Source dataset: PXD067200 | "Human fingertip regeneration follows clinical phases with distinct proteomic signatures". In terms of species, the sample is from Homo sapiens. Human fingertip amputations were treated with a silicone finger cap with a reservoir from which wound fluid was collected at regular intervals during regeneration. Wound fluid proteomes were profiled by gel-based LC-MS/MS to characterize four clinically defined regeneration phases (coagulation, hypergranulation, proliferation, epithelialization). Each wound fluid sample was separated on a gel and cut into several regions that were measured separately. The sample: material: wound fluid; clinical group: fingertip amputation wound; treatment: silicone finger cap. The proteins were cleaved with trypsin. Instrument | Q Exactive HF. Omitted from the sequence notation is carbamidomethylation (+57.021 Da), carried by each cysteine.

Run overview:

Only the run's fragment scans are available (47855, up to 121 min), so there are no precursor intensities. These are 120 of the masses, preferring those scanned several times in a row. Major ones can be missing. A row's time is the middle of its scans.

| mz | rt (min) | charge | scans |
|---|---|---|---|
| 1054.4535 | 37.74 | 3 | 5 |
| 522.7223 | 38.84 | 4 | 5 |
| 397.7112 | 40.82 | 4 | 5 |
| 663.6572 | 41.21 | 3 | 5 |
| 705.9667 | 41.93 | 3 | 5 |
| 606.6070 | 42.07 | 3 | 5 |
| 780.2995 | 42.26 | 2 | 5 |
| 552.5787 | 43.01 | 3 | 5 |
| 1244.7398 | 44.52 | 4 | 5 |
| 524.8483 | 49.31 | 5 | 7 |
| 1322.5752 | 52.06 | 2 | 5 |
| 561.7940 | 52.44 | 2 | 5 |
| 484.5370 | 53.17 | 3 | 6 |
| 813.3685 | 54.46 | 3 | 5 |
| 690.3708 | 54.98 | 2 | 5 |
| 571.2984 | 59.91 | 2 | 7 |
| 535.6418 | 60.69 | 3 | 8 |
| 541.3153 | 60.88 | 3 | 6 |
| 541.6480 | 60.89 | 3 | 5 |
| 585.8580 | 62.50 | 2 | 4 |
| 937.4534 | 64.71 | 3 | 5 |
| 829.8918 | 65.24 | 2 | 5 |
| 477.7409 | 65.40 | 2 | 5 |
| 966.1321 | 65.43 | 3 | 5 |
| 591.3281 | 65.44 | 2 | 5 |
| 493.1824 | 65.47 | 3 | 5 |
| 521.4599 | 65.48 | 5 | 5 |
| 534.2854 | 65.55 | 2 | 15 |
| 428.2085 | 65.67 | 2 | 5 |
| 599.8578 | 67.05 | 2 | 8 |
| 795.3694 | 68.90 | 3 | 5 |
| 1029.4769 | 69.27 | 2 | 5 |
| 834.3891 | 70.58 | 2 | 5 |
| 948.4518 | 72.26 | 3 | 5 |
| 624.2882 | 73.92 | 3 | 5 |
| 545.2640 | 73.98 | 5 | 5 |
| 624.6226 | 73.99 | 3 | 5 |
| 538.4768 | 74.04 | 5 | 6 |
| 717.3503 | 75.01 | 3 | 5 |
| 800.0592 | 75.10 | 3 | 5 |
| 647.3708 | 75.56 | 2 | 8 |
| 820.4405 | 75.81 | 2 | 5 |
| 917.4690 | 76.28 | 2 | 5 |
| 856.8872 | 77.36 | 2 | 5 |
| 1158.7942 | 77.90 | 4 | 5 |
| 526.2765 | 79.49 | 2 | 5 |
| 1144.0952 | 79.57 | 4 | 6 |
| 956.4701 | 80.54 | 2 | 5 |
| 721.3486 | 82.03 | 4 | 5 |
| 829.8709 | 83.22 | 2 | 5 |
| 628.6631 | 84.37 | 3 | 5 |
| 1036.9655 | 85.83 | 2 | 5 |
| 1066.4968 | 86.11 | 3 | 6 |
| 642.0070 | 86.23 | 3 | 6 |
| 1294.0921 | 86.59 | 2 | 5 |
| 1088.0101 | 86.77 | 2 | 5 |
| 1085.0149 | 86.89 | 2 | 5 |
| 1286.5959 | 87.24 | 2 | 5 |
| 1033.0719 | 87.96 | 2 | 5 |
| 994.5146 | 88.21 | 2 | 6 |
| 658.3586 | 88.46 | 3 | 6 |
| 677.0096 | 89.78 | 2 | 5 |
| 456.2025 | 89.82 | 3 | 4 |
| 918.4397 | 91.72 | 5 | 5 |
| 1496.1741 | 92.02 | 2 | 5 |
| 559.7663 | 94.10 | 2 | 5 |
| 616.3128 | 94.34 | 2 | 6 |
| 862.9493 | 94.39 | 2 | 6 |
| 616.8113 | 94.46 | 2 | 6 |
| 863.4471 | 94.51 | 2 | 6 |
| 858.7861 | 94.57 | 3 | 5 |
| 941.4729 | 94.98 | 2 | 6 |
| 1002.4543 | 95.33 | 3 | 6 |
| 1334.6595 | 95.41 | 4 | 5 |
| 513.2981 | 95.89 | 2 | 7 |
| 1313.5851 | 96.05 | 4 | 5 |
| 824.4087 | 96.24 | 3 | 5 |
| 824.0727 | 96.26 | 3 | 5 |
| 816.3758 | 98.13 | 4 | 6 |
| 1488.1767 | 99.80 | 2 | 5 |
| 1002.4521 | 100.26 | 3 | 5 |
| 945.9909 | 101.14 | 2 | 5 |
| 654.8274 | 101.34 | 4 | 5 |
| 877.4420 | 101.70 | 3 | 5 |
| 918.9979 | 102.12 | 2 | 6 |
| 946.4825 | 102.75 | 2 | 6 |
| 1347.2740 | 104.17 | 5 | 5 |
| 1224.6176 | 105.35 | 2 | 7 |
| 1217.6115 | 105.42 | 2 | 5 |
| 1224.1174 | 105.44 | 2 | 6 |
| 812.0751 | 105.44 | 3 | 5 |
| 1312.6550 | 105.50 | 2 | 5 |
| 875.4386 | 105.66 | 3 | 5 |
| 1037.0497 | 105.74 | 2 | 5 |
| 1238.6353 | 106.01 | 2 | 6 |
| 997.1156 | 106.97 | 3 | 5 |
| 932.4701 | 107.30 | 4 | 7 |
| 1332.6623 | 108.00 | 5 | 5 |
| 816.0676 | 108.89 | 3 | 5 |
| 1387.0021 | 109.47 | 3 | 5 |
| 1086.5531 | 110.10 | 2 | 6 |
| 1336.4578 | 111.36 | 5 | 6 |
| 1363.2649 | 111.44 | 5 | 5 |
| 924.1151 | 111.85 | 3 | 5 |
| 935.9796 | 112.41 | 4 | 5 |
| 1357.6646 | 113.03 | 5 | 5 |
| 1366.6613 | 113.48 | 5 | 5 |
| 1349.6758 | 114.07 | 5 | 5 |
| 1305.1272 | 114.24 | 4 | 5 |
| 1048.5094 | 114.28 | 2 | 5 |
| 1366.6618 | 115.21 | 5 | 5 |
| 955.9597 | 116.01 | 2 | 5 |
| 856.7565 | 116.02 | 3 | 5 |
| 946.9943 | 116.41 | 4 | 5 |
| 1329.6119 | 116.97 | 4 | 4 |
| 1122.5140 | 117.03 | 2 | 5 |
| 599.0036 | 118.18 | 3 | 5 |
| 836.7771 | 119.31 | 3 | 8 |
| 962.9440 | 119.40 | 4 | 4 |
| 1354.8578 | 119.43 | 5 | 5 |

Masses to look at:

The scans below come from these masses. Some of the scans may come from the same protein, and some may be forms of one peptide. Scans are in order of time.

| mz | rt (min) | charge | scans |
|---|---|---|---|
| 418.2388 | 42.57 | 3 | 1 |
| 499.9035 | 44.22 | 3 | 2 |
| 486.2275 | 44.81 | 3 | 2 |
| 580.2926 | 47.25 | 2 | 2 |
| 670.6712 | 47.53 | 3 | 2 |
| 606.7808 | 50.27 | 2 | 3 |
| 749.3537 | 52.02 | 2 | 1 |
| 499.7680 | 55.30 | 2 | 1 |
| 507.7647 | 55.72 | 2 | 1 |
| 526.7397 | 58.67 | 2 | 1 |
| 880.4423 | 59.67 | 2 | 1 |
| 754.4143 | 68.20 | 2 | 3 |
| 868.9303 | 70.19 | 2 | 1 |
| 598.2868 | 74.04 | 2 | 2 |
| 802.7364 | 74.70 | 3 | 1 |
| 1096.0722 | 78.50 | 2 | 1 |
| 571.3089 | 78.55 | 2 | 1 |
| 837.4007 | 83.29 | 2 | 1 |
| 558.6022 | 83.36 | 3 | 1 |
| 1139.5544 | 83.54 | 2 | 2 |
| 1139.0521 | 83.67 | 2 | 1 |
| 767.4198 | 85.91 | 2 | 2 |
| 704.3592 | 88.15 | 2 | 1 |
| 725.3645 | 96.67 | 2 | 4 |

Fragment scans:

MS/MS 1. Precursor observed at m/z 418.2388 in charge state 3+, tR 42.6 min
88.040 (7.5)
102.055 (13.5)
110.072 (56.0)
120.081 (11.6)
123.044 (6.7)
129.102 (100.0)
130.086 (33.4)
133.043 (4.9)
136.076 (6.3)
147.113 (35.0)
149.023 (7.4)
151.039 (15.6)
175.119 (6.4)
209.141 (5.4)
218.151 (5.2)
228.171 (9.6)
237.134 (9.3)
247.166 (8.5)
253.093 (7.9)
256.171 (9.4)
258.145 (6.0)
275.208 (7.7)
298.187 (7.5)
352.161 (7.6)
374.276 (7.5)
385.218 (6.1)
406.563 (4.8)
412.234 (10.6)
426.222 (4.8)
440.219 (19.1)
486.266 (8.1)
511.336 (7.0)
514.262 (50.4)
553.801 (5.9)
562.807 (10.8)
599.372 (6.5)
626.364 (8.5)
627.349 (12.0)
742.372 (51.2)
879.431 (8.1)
Match: (fo)-LRSEIDHVKK
Reliability: 0.85
Not ruled out: another sequence or form 0.15
Protein: Keratin, type II cytoskeletal 6C (KRT6C, P48668) (or a close relative)
Fragment matches: 147.113 [y1]; 275.208 [y2]; 374.276 [y3]; 511.336 [y4]; 256.171 [y4 2+]; 626.364 [y5]; 298.187 [b2]; 385.218 [b3]; 514.262 [b4]; 627.349 [b5]; 742.372 [b6]; 879.431 [b7]; 440.219 [b7 2+]; 553.801 [b9 2+]; 129.102 [y1-H2O]; 130.086 [y1-NH3]; 486.266 [a4]; 412.234 [parent-H2O 3+]; 209.141 [HV-CO internal]; 228.171 [VK internal]; 237.134 [HV internal]; 253.093 [DH internal]; 352.161 [DHV internal]; 88.040 [Imm-D]; 102.055 [Imm-E]; 110.072 [Imm-H]

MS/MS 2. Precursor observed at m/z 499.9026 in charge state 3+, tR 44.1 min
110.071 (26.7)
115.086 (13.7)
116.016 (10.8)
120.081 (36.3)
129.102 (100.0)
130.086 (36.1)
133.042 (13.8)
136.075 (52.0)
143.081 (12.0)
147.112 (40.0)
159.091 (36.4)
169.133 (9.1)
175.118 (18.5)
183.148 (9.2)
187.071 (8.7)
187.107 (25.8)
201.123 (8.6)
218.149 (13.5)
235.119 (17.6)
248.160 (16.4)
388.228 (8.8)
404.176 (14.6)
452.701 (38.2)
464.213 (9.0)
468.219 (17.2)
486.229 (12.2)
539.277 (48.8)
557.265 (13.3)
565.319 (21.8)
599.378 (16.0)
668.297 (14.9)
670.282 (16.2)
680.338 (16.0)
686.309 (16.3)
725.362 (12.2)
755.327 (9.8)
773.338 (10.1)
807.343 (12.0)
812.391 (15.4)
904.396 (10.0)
Match: (ac)-SRAEAESWYQTK
Reliability: 0.80
Not ruled out: another sequence or form 0.20
Protein: Keratin, type II cytoskeletal 6C (KRT6C, P48668) (or a close relative), if the peptide is right
Fragment matches: 147.112 [y1]; 248.160 [y2]; 539.277 [y4]; 725.362 [y5]; 812.391 [y6]; 486.229 [b4]; 557.265 [b5]; 686.309 [b6]; 773.338 [b7]; 129.102 [y1-H2O]; 130.086 [y1-NH3]; 468.219 [b4-H2O]; 668.297 [b6-H2O]; 755.327 [b7-H2O]; 136.075 [Imm-Y]; 159.091 [Imm-W]

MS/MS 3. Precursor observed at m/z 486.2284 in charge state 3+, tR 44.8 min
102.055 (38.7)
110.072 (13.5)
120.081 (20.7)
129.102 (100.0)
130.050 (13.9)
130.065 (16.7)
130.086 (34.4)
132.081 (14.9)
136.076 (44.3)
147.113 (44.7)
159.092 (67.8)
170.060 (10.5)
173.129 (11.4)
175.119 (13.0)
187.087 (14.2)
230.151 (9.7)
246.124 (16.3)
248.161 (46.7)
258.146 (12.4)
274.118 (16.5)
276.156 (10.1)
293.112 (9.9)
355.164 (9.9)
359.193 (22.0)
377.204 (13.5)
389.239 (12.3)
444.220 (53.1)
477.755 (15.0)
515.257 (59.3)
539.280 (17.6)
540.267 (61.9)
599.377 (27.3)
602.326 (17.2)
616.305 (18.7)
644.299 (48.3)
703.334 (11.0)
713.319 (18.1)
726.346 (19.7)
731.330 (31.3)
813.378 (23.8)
Match: SRAEAESWYQ(deam)TK
Reliability: 0.99
Protein: Keratin, type II cytoskeletal 6C (KRT6C, P48668) (or a close relative)
Fragment matches: 147.113 [y1]; 248.161 [y2]; 377.204 [y3]; 540.267 [y4]; 726.346 [y5]; 813.378 [y6]; 444.220 [b4]; 515.257 [b5]; 644.299 [b6]; 731.330 [b7]; 129.102 [y1-H2O]; 130.086 [y1-NH3]; 230.151 [y2-H2O]; 359.193 [y3-H2O]; 355.164 [y5-NH3 2+]; 713.319 [b7-H2O]; 616.305 [a6]; 703.334 [a7]; 246.124 [SW-CO internal]; 274.118 [SW internal]; 293.112 [YQ(deam) internal]; 102.055 [Imm-E]; 136.076 [Imm-Y]; 159.092 [Imm-W]

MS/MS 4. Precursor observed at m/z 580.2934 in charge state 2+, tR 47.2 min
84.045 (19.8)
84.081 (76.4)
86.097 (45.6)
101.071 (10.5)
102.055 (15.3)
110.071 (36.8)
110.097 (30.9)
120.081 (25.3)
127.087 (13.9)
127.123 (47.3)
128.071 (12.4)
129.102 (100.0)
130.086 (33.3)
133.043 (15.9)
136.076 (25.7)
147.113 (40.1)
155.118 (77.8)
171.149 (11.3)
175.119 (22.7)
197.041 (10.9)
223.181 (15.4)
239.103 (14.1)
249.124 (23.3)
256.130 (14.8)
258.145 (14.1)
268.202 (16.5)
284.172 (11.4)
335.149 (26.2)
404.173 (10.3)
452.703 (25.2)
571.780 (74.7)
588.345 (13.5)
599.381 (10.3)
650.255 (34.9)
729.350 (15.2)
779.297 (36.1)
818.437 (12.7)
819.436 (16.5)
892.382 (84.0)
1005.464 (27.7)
Match: (+26)-KLLEGEECR
Reliability: 0.80
Not ruled out: another sequence or form 0.20
Protein: Keratin, type II cytoskeletal 6C (KRT6C, P48668) (or a close relative), if the peptide is right
Fragment matches: 175.119 [y1]; 335.149 [y2]; 650.255 [y5]; 779.297 [y6]; 892.382 [y7]; 1005.464 [y8]; 155.118 [b1]; 268.202 [b2]; 127.123 [a1]; 571.780 [parent-NH3 2+]; 84.045 [Imm-E-H2O]; 84.081 [Imm-K-NH3]; 86.097 [Imm-L/I]; 102.055 [Imm-E]; 133.043 [Imm-C(cam)]

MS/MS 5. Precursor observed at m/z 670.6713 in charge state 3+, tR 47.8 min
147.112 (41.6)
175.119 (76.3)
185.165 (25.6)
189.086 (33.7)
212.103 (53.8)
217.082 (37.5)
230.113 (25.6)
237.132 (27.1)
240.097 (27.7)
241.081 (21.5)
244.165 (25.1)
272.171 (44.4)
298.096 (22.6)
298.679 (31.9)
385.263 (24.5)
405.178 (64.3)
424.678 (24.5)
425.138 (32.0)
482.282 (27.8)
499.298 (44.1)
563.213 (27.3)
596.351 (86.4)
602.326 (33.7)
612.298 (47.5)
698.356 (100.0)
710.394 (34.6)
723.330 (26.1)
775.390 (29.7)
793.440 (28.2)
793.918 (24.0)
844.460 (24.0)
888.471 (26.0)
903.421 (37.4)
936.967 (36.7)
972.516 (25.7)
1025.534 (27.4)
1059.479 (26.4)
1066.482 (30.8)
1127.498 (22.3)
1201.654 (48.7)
Match: HGDDLRN(deam)TKQEIAEINR
Reliability: 0.35
Not ruled out: another sequence or form 0.65
Protein: Keratin, type II cytoskeletal 6C (KRT6C, P48668) (or a close relative), if the peptide is right
Fragment matches: 175.119 [y1]; 602.326 [y5]; 844.460 [y7]; 972.516 [y8]; 1201.654 [y10]; 793.440 [y13 2+]; 936.967 [y16 2+]; 425.138 [b4]; 405.178 [b7 2+]

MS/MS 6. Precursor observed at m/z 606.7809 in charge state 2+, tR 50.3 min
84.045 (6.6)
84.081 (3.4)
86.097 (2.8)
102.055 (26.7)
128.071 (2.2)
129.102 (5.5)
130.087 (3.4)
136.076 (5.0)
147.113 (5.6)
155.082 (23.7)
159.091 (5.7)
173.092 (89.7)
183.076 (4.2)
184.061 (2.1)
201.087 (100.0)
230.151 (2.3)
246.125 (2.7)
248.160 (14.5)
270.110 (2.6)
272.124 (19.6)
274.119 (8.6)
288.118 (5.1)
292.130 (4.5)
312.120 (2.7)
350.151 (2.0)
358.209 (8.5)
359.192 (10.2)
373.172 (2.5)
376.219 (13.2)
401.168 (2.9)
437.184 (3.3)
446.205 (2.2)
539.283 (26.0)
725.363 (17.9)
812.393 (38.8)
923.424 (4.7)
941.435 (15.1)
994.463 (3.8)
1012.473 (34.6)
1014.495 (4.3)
Match: AEAESWYQTK
Reliability: 0.99
Protein: Keratin, type II cytoskeletal 6C (KRT6C, P48668) (or a close relative)
Fragment matches: 147.113 [y1]; 248.160 [y2]; 376.219 [y3]; 539.283 [y4]; 725.363 [y5]; 812.393 [y6]; 941.435 [y7]; 1012.473 [y8]; 201.087 [b2]; 272.124 [b3]; 401.168 [b4]; 129.102 [y1-H2O]; 130.087 [y1-NH3]; 230.151 [y2-H2O]; 358.209 [y3-H2O]; 359.192 [y3-NH3]; 923.424 [y7-H2O]; 994.463 [y8-H2O]; 183.076 [b2-H2O]; 173.092 [a2]; 373.172 [a4]; 246.125 [SW-CO internal]; 270.110 [AES-H2O internal]; 274.119 [SW internal]; 288.118 [AES internal]; 292.130 [YQ internal]; 350.151 [WY internal]; 437.184 [SWY internal]; 84.045 [Imm-E-H2O]; 84.081 [Imm-K-NH3]; 102.055 [Imm-E]; 136.076 [Imm-Y]; 159.091 [Imm-W]

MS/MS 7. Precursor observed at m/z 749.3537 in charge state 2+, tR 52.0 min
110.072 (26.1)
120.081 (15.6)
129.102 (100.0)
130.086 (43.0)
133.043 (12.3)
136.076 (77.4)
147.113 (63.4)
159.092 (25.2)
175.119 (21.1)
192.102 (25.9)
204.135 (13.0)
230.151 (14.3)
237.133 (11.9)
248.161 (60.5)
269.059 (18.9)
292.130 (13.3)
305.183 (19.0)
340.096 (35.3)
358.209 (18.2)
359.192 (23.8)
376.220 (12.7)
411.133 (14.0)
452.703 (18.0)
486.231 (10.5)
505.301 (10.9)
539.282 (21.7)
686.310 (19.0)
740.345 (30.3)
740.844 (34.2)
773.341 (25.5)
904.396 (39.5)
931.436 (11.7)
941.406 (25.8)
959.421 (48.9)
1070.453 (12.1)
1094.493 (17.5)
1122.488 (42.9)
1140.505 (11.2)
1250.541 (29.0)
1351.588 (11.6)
Compared with scan 6, the neutral mass is about 285.15 Da heavier. Recurring here: scan 6's y1, y2, y3 and y4. Shifted by that mass: scan 6's b2 to 486.231 (b4 here), b4 to 686.310 (b6 here).
Match: (ac)-SRAEAESWYQTK
Reliability: 0.55
Not ruled out: another sequence or form 0.45
Protein: Keratin, type II cytoskeletal 6C (KRT6C, P48668) (or a close relative), if the peptide is right
Fragment matches: 147.113 [y1]; 248.161 [y2]; 376.220 [y3]; 539.282 [y4]; 486.231 [b4]; 686.310 [b6]; 773.341 [b7]; 959.421 [b8]; 1122.488 [b9]; 1250.541 [b10]; 1351.588 [b11]; 129.102 [y1-H2O]; 130.086 [y1-NH3]; 230.151 [y2-H2O]; 358.209 [y3-H2O]; 359.192 [y3-NH3]; 941.406 [b8-H2O]; 1094.493 [a9]; 740.345 [parent-H2O 2+]; 740.844 [parent-NH3 2+]; 292.130 [YQ internal]; 136.076 [Imm-Y]; 159.092 [Imm-W]

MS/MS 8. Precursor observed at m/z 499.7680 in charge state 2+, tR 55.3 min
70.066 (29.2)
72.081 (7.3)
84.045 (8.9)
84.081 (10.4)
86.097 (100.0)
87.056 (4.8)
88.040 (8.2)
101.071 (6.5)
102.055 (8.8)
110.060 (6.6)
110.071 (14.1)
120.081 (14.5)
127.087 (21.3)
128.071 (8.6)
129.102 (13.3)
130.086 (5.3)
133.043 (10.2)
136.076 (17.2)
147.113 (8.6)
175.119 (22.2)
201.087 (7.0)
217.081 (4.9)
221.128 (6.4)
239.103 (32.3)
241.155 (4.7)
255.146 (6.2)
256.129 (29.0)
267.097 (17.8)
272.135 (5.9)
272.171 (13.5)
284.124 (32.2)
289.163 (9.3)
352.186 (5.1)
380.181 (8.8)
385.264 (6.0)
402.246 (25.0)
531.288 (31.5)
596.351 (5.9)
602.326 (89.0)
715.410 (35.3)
Match: (+26)-QEIAEINR
Reliability: 0.80
Not ruled out: another sequence or form 0.20
Protein: Keratin, type II cytoskeletal 6C (KRT6C, P48668) (or a close relative), if the peptide is right
Fragment matches: 175.119 [y1]; 289.163 [y2]; 402.246 [y3]; 531.288 [y4]; 602.326 [y5]; 715.410 [y6]; 284.124 [b2]; 272.135 [y2-NH3]; 267.097 [b2-NH3]; 380.181 [b3-NH3]; 127.087 [a1]; 256.129 [a2]; 201.087 [AE internal]; 84.045 [Imm-E-H2O]; 86.097 [Imm-L/I]; 87.056 [Imm-N]; 101.071 [Imm-Q]; 102.055 [Imm-E]

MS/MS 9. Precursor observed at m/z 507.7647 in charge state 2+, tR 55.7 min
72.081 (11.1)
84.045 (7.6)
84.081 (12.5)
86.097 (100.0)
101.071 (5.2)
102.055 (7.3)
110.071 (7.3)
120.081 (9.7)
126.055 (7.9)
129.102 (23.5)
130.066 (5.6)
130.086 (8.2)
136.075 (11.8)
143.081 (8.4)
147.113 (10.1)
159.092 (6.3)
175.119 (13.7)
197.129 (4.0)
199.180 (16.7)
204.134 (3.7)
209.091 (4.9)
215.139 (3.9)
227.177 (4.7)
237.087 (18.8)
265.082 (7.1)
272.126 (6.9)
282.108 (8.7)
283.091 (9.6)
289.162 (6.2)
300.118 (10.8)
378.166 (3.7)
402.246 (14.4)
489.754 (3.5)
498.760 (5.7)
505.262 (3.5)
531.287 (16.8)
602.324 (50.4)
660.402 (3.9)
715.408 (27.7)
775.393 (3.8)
Match: (ac)-QEIAEINR
Reliability: 0.80
Not ruled out: another sequence or form 0.20
Protein: Keratin, type II cytoskeletal 6C (KRT6C, P48668) (or a close relative), if the peptide is right
Fragment matches: 175.119 [y1]; 289.162 [y2]; 402.246 [y3]; 531.287 [y4]; 602.324 [y5]; 715.408 [y6]; 300.118 [b2]; 282.108 [b2-H2O]; 283.091 [b2-NH3]; 143.081 [a1]; 272.126 [a2]; 498.760 [parent-H2O 2+]; 84.045 [Imm-E-H2O]; 86.097 [Imm-L/I]; 101.071 [Imm-Q]; 102.055 [Imm-E]

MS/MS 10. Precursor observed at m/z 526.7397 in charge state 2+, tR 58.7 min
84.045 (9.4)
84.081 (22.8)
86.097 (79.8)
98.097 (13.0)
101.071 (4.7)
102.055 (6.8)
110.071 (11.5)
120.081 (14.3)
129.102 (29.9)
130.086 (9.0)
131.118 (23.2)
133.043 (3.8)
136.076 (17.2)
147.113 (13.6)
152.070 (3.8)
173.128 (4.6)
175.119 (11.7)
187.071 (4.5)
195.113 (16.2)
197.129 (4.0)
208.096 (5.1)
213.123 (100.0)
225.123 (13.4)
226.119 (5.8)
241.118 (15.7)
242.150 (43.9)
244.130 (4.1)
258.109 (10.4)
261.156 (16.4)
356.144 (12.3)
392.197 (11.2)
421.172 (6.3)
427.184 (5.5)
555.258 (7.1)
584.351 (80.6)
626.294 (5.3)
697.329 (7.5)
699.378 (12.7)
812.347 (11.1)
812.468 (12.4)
Match: (+26)-DVDAAYMNK
Reliability: 0.85
Not ruled out: another sequence or form 0.15
Protein: Keratin, type II cytoskeletal 6C (KRT6C, P48668) (or a close relative)
Fragment matches: 147.113 [y1]; 261.156 [y2]; 392.197 [y3]; 555.258 [y4]; 626.294 [y5]; 697.329 [y6]; 812.347 [y7]; 241.118 [b2]; 356.144 [b3]; 427.184 [b4]; 129.102 [y1-H2O]; 130.086 [y1-NH3]; 244.130 [y2-NH3]; 213.123 [a2]; 258.109 [DAA internal]; 421.172 [DAAY internal]; 84.081 [Imm-K-NH3]; 136.076 [Imm-Y]

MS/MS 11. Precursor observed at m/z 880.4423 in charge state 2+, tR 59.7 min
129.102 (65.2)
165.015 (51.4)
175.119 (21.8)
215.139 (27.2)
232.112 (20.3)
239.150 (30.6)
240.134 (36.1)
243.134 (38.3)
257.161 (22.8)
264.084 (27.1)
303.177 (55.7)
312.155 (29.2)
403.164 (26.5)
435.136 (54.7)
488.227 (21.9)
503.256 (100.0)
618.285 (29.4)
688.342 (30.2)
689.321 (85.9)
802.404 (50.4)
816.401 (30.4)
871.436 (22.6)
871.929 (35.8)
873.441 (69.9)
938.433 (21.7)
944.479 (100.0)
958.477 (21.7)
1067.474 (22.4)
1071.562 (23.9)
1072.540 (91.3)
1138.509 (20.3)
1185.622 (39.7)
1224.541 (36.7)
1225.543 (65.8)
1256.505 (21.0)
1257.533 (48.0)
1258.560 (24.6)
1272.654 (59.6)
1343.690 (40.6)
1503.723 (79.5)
Match: KQCASLQAAIADAEQR
Reliability: 0.99
Protein: Keratin, type II cytoskeletal 6C (KRT6C, P48668) (or a close relative)
Fragment matches: 175.119 [y1]; 303.177 [y2]; 503.256 [y4]; 618.285 [y5]; 689.321 [y6]; 802.404 [y7]; 873.441 [y8]; 944.479 [y9]; 1072.540 [y10]; 1185.622 [y11]; 1272.654 [y12]; 1343.690 [y13]; 1503.723 [y14]; 257.161 [b2]; 488.227 [b4]; 688.342 [b6]; 816.401 [b7]; 958.477 [b9]; 1071.562 [b10]; 239.150 [b2-H2O]; 240.134 [b2-NH3]; 871.436 [parent-H2O 2+]; 871.929 [parent-NH3 2+]

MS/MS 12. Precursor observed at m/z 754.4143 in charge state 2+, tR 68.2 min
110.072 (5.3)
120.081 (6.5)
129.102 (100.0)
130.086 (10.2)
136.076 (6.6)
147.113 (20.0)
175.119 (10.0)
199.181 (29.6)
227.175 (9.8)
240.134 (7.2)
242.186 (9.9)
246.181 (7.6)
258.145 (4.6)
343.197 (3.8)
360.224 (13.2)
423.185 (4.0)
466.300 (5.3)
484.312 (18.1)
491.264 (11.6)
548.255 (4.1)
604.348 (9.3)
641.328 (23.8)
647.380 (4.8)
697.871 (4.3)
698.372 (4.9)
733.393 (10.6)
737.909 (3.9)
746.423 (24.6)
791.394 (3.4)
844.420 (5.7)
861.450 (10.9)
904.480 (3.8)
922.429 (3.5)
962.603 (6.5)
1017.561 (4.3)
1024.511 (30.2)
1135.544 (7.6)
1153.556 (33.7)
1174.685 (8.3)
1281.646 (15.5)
Match: LLKEYQELMNVK
Reliability: 0.99
Protein: Keratin, type II cytoskeletal 6C (KRT6C, P48668) (or a close relative)
Fragment matches: 147.113 [y1]; 246.181 [y2]; 360.224 [y3]; 491.264 [y4]; 604.348 [y5]; 733.393 [y6]; 861.450 [y7]; 1024.511 [y8]; 1153.556 [y9]; 1281.646 [y10]; 641.328 [y10 2+]; 697.871 [y11 2+]; 227.175 [b2]; 484.312 [b4]; 647.380 [b5]; 904.480 [b7]; 1017.561 [b8]; 129.102 [y1-H2O]; 130.086 [y1-NH3]; 343.197 [y3-NH3]; 844.420 [y7-NH3]; 1135.544 [y9-H2O]; 466.300 [b4-H2O]; 199.181 [a2]; 240.134 [KE-H2O internal]; 242.186 [LK internal]; 258.145 [KE internal]; 136.076 [Imm-Y]; 698.372 [y11 2+ iso1]

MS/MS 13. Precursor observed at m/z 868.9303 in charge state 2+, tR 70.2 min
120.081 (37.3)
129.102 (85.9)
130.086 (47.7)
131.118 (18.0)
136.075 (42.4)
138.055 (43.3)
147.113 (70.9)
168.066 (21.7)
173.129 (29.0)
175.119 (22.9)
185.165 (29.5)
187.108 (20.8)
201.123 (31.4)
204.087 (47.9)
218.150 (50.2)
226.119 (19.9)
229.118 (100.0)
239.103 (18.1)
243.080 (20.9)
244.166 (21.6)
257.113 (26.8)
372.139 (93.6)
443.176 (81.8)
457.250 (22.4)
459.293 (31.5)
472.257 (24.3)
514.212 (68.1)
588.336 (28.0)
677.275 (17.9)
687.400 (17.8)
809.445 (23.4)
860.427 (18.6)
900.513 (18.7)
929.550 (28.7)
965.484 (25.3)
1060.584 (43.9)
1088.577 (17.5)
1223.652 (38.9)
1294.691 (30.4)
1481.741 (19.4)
Match: (ac)-DVDAAYMNKVELQAK
Reliability: 0.90
Protein: Keratin, type II cytoskeletal 6C (KRT6C, P48668) (or a close relative)
Fragment matches: 147.113 [y1]; 218.150 [y2]; 459.293 [y4]; 588.336 [y5]; 687.400 [y6]; 929.550 [y8]; 1060.584 [y9]; 1223.652 [y10]; 1294.691 [y11]; 257.113 [b2]; 372.139 [b3]; 443.176 [b4]; 514.212 [b5]; 677.275 [b6]; 129.102 [y1-H2O]; 130.086 [y1-NH3]; 201.123 [y2-NH3]; 239.103 [b2-H2O]; 229.118 [a2]; 860.427 [parent-NH3 2+]; 136.075 [Imm-Y]

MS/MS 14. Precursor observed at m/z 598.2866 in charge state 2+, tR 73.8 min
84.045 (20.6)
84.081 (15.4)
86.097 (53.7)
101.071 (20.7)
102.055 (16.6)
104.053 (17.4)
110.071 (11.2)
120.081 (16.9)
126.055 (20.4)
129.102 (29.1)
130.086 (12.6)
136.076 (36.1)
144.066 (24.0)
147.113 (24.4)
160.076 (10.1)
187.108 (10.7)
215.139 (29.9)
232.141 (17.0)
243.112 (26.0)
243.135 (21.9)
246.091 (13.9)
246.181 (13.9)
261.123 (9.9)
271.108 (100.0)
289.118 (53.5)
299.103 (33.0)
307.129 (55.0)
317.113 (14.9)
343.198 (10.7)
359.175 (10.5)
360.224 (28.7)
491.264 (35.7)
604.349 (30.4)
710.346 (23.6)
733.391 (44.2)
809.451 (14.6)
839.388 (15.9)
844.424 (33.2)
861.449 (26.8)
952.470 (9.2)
Compared with scan 12, this peptide measures about 312.26 Da lighter. Shared peaks include scan 12's y1, y2, y3, y4, y5, y6 and y7.
Match: (ac)-EYQELMNVK
Reliability: 0.75
Not ruled out: another sequence or form 0.25
Protein: Keratin, type II cytoskeletal 6C (KRT6C, P48668) (or a close relative), if the peptide is right
Fragment matches: 147.113 [y1]; 246.181 [y2]; 360.224 [y3]; 491.264 [y4]; 604.349 [y5]; 733.391 [y6]; 861.449 [y7]; 129.102 [y1-H2O]; 130.086 [y1-NH3]; 343.198 [y3-NH3]; 844.424 [y7-NH3]; 317.113 [b2-H2O]; 144.066 [a1]; 307.129 [a2]; 215.139 [EL-CO internal]; 243.135 [EL internal]; 246.091 [MN internal]; 359.175 [LMN internal]; 84.045 [Imm-E-H2O]; 84.081 [Imm-K-NH3]; 86.097 [Imm-L/I]; 101.071 [Imm-Q]; 102.055 [Imm-E]; 104.053 [Imm-M]; 136.076 [Imm-Y]

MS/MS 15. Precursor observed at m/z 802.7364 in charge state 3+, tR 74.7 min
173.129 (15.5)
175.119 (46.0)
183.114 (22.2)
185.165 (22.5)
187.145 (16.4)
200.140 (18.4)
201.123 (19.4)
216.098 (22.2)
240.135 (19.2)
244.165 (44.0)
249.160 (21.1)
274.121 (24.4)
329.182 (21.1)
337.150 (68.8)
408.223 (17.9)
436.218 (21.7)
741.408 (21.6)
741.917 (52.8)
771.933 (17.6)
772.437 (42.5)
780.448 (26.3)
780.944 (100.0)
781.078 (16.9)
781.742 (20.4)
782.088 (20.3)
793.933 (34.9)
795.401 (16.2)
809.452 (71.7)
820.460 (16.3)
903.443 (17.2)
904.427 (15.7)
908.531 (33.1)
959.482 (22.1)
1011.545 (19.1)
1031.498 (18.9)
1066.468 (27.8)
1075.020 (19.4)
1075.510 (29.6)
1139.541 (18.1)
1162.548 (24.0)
Match: KQCASLQAAIADAEQRGEM(ox)ALK with an M+1 precursor
Reliability: 0.60
Not ruled out: another sequence or form 0.40
Protein: Keratin, type II cytoskeletal 6C (KRT6C, P48668) (or a close relative), if the peptide is right
Fragment matches: 795.401 [y15 2+]; 959.482 [y18 2+]; 1075.020 [y20 2+]; 240.135 [b2-NH3]

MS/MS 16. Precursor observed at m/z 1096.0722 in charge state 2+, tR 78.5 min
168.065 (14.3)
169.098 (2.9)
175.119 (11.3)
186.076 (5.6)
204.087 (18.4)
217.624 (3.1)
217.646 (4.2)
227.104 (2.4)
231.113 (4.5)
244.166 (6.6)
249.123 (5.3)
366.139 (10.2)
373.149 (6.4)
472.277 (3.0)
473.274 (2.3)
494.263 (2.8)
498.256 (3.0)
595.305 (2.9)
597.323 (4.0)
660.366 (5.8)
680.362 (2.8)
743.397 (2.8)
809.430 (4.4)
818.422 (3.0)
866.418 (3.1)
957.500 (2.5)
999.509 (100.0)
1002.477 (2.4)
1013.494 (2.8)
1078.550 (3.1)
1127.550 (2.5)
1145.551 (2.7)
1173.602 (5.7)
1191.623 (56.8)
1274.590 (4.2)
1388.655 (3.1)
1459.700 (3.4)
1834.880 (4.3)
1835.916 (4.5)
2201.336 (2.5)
Match: unassigned

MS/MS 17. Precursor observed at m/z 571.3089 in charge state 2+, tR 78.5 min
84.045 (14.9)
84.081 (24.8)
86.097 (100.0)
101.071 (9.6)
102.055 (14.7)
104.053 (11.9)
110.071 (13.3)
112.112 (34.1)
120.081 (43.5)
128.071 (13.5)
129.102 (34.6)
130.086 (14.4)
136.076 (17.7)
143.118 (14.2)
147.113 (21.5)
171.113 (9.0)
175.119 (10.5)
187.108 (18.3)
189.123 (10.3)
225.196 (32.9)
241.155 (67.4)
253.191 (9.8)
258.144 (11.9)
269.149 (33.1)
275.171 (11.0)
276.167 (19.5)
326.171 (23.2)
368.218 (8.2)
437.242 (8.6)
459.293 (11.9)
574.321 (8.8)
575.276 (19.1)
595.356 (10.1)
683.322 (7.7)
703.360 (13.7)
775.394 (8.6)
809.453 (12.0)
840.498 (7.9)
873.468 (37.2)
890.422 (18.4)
Match: (+26)-LEGLEDALQK
Reliability: 0.80
Not ruled out: another sequence or form 0.20
Protein: Keratin, type II cytoskeletal 6C (KRT6C, P48668) (or a close relative), if the peptide is right
Fragment matches: 147.113 [y1]; 275.171 [y2]; 459.293 [y4]; 574.321 [y5]; 703.360 [y6]; 873.468 [y8]; 437.242 [y8 2+]; 269.149 [b2]; 326.171 [b3]; 683.322 [b6]; 129.102 [y1-H2O]; 130.086 [y1-NH3]; 258.144 [y2-NH3]; 112.112 [a1]; 241.155 [a2]; 143.118 [GL-CO internal]; 171.113 [GL internal]; 84.045 [Imm-E-H2O]; 84.081 [Imm-K-NH3]; 86.097 [Imm-L/I]; 101.071 [Imm-Q]; 102.055 [Imm-E]

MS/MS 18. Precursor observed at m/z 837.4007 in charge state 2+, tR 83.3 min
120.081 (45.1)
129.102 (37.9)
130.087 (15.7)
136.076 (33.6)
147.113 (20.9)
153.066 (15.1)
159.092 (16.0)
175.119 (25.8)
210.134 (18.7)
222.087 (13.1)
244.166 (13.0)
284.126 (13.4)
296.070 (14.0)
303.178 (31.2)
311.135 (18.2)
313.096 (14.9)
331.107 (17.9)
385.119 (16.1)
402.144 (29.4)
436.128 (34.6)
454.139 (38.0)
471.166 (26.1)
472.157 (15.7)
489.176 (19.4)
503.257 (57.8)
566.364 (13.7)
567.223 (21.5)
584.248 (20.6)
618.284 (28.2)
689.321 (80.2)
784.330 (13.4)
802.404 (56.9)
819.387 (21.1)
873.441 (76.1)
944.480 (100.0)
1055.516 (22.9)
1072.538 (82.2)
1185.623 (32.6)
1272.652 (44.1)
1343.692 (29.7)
Compared with scan 11, the neutral mass is about 86.08 Da lighter. The peaks in common include scan 11's y6, y7, y8, y9, y10, y11, y12 and y13. Moved by the same mass: scan 11's b4 to 402.144 (b3 here).
Match: (ac)-QCASLQAAIADAEQR
Reliability: 0.65
Not ruled out: another sequence or form 0.35
Protein: Keratin, type II cytoskeletal 6C (KRT6C, P48668) (or a close relative), if the peptide is right
Fragment matches: 175.119 [y1]; 303.178 [y2]; 503.257 [y4]; 618.284 [y5]; 689.321 [y6]; 802.404 [y7]; 873.441 [y8]; 944.480 [y9]; 1072.538 [y10]; 1185.623 [y11]; 1272.652 [y12]; 1343.692 [y13]; 331.107 [b2]; 402.144 [b3]; 489.176 [b4]; 1055.516 [y10-NH3]; 313.096 [b2-H2O]; 385.119 [b3-NH3]; 471.166 [b4-H2O]; 584.248 [b5-H2O]; 784.330 [b7-NH3]

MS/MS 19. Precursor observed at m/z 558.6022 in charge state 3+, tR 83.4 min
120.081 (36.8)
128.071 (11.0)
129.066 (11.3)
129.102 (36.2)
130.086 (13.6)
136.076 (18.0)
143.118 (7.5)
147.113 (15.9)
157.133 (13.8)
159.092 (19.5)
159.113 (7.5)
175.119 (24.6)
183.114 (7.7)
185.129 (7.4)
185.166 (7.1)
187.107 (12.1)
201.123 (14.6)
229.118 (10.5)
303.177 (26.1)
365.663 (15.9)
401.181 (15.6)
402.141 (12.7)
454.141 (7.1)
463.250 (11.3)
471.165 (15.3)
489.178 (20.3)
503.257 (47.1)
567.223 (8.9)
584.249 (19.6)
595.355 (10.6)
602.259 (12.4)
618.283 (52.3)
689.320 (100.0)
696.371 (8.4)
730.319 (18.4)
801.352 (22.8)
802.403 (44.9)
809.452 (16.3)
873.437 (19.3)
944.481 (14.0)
Compared with scan 11, the neutral mass is about 86.09 Da lighter. Recurring here: scan 11's y1, y2, y4, y5, y6, y7, y8 and y9. Shifted by that mass: that scan's b4 to 402.141 (b3 here), b6 to 602.259 (b5 here), b7 to 730.319 (b6 here).
Match: (ac)-QCASLQAAIADAEQR
Reliability: 0.85
Not ruled out: another sequence or form 0.15
Protein: Keratin, type II cytoskeletal 6C (KRT6C, P48668) (or a close relative)
Fragment matches: 175.119 [y1]; 303.177 [y2]; 503.257 [y4]; 618.283 [y5]; 689.320 [y6]; 802.403 [y7]; 873.437 [y8]; 944.481 [y9]; 402.141 [b3]; 489.178 [b4]; 602.259 [b5]; 730.319 [b6]; 801.352 [b7]; 471.165 [b4-H2O]; 584.249 [b5-H2O]; 157.133 [AI-CO internal]; 183.114 [SL-H2O internal]; 185.129 [AI internal]; 201.123 [SL internal]

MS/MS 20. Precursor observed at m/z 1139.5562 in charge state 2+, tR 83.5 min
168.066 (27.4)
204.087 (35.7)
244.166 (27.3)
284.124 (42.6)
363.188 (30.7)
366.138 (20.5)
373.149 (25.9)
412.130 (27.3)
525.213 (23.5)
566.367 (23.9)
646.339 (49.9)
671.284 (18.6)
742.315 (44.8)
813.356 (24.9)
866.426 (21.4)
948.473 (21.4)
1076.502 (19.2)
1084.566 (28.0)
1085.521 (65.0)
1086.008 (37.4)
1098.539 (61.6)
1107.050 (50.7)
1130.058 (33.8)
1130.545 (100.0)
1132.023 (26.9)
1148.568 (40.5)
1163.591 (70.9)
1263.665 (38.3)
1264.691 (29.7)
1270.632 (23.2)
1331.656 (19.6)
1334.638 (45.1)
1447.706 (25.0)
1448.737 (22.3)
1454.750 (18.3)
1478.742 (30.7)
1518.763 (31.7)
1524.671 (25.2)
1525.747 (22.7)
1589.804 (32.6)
Match: QCASLQAAIADAEQRGEM(ox)ALK with an M+1 precursor
Reliability: 0.90
Protein: Keratin, type II cytoskeletal 6C (KRT6C, P48668) (or a close relative)
Fragment matches: 1148.568 [y10]; 1334.638 [y12]; 1447.706 [y13]; 1518.763 [y14]; 1589.804 [y15]; 1270.632 [y12-CH4SO]; 671.284 [b6-NH3]; 742.315 [b7-NH3]; 813.356 [b8-NH3]; 1107.050 [parent-CH4SO 2+]; 1130.058 [parent-H2O 2+]; 1130.545 [parent-NH3 2+]

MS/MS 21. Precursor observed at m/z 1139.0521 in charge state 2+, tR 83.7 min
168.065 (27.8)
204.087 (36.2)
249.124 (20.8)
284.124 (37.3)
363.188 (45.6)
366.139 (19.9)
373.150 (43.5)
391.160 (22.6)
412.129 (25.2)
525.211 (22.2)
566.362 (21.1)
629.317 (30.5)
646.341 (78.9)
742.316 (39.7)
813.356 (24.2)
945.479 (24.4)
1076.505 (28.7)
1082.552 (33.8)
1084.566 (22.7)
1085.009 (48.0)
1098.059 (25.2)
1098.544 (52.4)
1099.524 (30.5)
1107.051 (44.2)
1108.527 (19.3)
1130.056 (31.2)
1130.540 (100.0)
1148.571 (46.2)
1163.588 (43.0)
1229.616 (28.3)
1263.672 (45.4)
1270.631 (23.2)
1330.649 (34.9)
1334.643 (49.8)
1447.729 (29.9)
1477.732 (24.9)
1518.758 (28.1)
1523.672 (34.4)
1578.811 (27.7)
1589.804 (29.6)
Match: QCASLQAAIADAEQRGEM(ox)ALK
Reliability: 0.90
Protein: Keratin, type II cytoskeletal 6C (KRT6C, P48668) (or a close relative)
Fragment matches: 1148.571 [y10]; 1334.643 [y12]; 1447.729 [y13]; 1518.758 [y14]; 1589.804 [y15]; 742.316 [b7-NH3]; 813.356 [b8-NH3]; 1107.051 [parent-CH4SO 2+]; 1130.056 [parent-H2O 2+]; 1130.540 [parent-NH3 2+]

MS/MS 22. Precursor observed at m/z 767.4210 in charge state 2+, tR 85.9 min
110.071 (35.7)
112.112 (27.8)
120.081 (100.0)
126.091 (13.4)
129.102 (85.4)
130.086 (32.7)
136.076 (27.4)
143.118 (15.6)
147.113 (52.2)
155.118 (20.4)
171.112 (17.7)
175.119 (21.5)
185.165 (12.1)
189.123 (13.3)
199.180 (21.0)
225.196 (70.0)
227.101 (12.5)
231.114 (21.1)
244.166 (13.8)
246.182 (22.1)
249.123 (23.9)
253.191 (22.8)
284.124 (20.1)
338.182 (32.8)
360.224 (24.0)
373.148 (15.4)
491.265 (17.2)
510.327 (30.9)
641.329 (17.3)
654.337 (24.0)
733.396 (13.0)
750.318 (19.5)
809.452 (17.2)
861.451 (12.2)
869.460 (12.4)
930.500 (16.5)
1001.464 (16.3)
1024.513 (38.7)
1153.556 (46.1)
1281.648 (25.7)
Relative to scan 12, the neutral mass is about 26.01 Da heavier. The peaks in common include scan 12's y3, y4, y6, y7, y8, y9, y10 and y10 2+. Moved by the same mass: scan 12's b2 to 253.191, b4 to 510.327, b7 to 930.500.
Match: (+26)-LLKEYQELMNVK
Reliability: 0.85
Not ruled out: another sequence or form 0.15
Protein: Keratin, type II cytoskeletal 6C (KRT6C, P48668) (or a close relative)
Fragment matches: 147.113 [y1]; 246.182 [y2]; 360.224 [y3]; 491.265 [y4]; 733.396 [y6]; 861.451 [y7]; 1024.513 [y8]; 1153.556 [y9]; 1281.648 [y10]; 641.329 [y10 2+]; 253.191 [b2]; 510.327 [b4]; 930.500 [b7]; 129.102 [y1-H2O]; 130.086 [y1-NH3]; 112.112 [a1]; 225.196 [a2]; 136.076 [Imm-Y]

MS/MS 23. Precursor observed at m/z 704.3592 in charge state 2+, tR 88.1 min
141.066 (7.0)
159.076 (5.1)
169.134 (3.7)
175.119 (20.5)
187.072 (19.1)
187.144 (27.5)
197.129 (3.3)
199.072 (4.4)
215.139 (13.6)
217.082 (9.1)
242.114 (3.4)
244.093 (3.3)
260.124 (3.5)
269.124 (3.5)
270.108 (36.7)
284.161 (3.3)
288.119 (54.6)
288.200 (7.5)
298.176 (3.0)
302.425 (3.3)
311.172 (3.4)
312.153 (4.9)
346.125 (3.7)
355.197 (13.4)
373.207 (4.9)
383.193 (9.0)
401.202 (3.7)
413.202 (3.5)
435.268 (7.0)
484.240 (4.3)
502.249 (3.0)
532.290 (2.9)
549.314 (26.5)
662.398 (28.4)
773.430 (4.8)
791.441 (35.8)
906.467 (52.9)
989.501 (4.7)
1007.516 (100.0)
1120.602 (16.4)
Match: ADTLTDEINFLR
Reliability: 0.99
Protein: Keratin, type II cytoskeletal 6C (KRT6C, P48668) (or a close relative)
Fragment matches: 175.119 [y1]; 288.200 [y2]; 435.268 [y3]; 549.314 [y4]; 662.398 [y5]; 791.441 [y6]; 906.467 [y7]; 1007.516 [y8]; 1120.602 [y9]; 187.072 [b2]; 288.119 [b3]; 401.202 [b4]; 502.249 [b5]; 532.290 [y4-NH3]; 773.430 [y6-H2O]; 989.501 [y8-H2O]; 270.108 [b3-H2O]; 383.193 [b4-H2O]; 484.240 [b5-H2O]; 159.076 [a2]; 260.124 [a3]; 373.207 [a4]; 187.144 [TL-CO internal]; 197.129 [TL-H2O internal]; 199.072 [DT-H2O internal]; 215.139 [TL internal]; 217.082 [DT internal]; 346.125 [TDE internal]

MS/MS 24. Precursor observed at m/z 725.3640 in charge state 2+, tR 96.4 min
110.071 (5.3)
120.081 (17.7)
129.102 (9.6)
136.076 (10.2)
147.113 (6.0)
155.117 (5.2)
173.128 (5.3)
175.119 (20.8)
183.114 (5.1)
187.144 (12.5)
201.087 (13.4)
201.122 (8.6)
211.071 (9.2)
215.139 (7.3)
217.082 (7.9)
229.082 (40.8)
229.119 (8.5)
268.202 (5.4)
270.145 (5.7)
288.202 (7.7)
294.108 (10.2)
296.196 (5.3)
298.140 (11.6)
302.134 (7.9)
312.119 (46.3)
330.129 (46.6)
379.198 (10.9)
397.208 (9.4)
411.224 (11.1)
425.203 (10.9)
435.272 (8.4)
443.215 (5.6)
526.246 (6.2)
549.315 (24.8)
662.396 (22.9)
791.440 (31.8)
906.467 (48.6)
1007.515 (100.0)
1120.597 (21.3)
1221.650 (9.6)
Compared with scan 23, the neutral mass is about 42.01 Da heavier. The peaks in common include that scan's y2, y3, y4, y5, y6, y7, y8 and y9. Shifted by that mass: that scan's b2 to 229.082, b3 to 330.129, b4 to 443.215.
Match: (ac)-ADTLTDEINFLR
Reliability: 0.85
Not ruled out: another sequence or form 0.15
Protein: Keratin, type II cytoskeletal 6C (KRT6C, P48668) (or a close relative)
Fragment matches: 175.119 [y1]; 288.202 [y2]; 435.272 [y3]; 549.315 [y4]; 662.396 [y5]; 791.440 [y6]; 906.467 [y7]; 1007.515 [y8]; 1120.597 [y9]; 1221.650 [y10]; 229.082 [b2]; 330.129 [b3]; 443.215 [b4]; 211.071 [b2-H2O]; 312.119 [b3-H2O]; 425.203 [b4-H2O]; 526.246 [b5-H2O]; 201.087 [a2]; 302.134 [a3]; 187.144 [TL-CO internal]; 215.139 [TL internal]; 217.082 [DT internal]; 120.081 [Imm-F]

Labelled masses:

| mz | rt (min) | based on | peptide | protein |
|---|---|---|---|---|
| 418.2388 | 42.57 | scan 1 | (fo)-LRSEIDHVKK | KRT6C (or a close relative) |
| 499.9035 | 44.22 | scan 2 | (ac)-SRAEAESWYQTK (uncertain) | KRT6C (or a close relative), if the peptide is right |
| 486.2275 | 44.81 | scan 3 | SRAEAESWYQ(deam)TK | KRT6C (or a close relative) |
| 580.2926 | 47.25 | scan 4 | (+26)-KLLEGEECR (uncertain) | KRT6C (or a close relative), if the peptide is right |
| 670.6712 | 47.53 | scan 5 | HGDDLRN(deam)TKQEIAEINR (only a guess) | KRT6C (or a close relative), if the peptide is right |
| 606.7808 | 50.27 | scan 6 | AEAESWYQTK | KRT6C (or a close relative) |
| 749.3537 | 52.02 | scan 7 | (ac)-SRAEAESWYQTK (uncertain) | KRT6C (or a close relative), if the peptide is right |
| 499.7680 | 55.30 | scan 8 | (+26)-QEIAEINR (uncertain) | KRT6C (or a close relative), if the peptide is right |
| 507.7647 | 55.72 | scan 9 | (ac)-QEIAEINR (uncertain) | KRT6C (or a close relative), if the peptide is right |
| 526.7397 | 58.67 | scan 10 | (+26)-DVDAAYMNK | KRT6C (or a close relative) |
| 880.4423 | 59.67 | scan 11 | KQCASLQAAIADAEQR | KRT6C (or a close relative) |
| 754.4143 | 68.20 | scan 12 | LLKEYQELMNVK | KRT6C (or a close relative) |
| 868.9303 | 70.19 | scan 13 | (ac)-DVDAAYMNKVELQAK | KRT6C (or a close relative) |
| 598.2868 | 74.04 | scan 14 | (ac)-EYQELMNVK (uncertain) | KRT6C (or a close relative), if the peptide is right |
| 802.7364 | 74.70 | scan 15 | KQCASLQAAIADAEQRGEM(ox)ALK with an M+1 precursor (uncertain) | KRT6C (or a close relative), if the peptide is right |
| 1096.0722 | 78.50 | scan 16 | unknown | - |
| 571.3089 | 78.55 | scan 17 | (+26)-LEGLEDALQK (uncertain) | KRT6C (or a close relative), if the peptide is right |
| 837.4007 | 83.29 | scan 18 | (ac)-QCASLQAAIADAEQR (uncertain) | KRT6C (or a close relative), if the peptide is right |
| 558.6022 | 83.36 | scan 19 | (ac)-QCASLQAAIADAEQR | KRT6C (or a close relative) |
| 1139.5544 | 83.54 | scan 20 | QCASLQAAIADAEQRGEM(ox)ALK with an M+1 precursor | KRT6C (or a close relative) |
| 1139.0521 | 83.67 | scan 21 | QCASLQAAIADAEQRGEM(ox)ALK | KRT6C (or a close relative) |
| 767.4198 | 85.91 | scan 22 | (+26)-LLKEYQELMNVK | KRT6C (or a close relative) |
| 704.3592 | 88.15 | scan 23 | ADTLTDEINFLR | KRT6C (or a close relative) |
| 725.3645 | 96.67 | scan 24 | (ac)-ADTLTDEINFLR | KRT6C (or a close relative) |

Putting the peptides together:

- Scans 1, 3, 6, 10, 11, 12, 13, 19, 20, 21, 22, 23 and 24: 10 peptides of Keratin, type II cytoskeletal 6C (KRT6C, P48668). These scans cover residues 273-299, 348-359, 391-421 and 444-455 of its 564 residues. 7 of the peptides could also come from a close relative. Scans 2, 4, 5, 7, 8, 9, 14, 15, 17 and 18 may belong here too.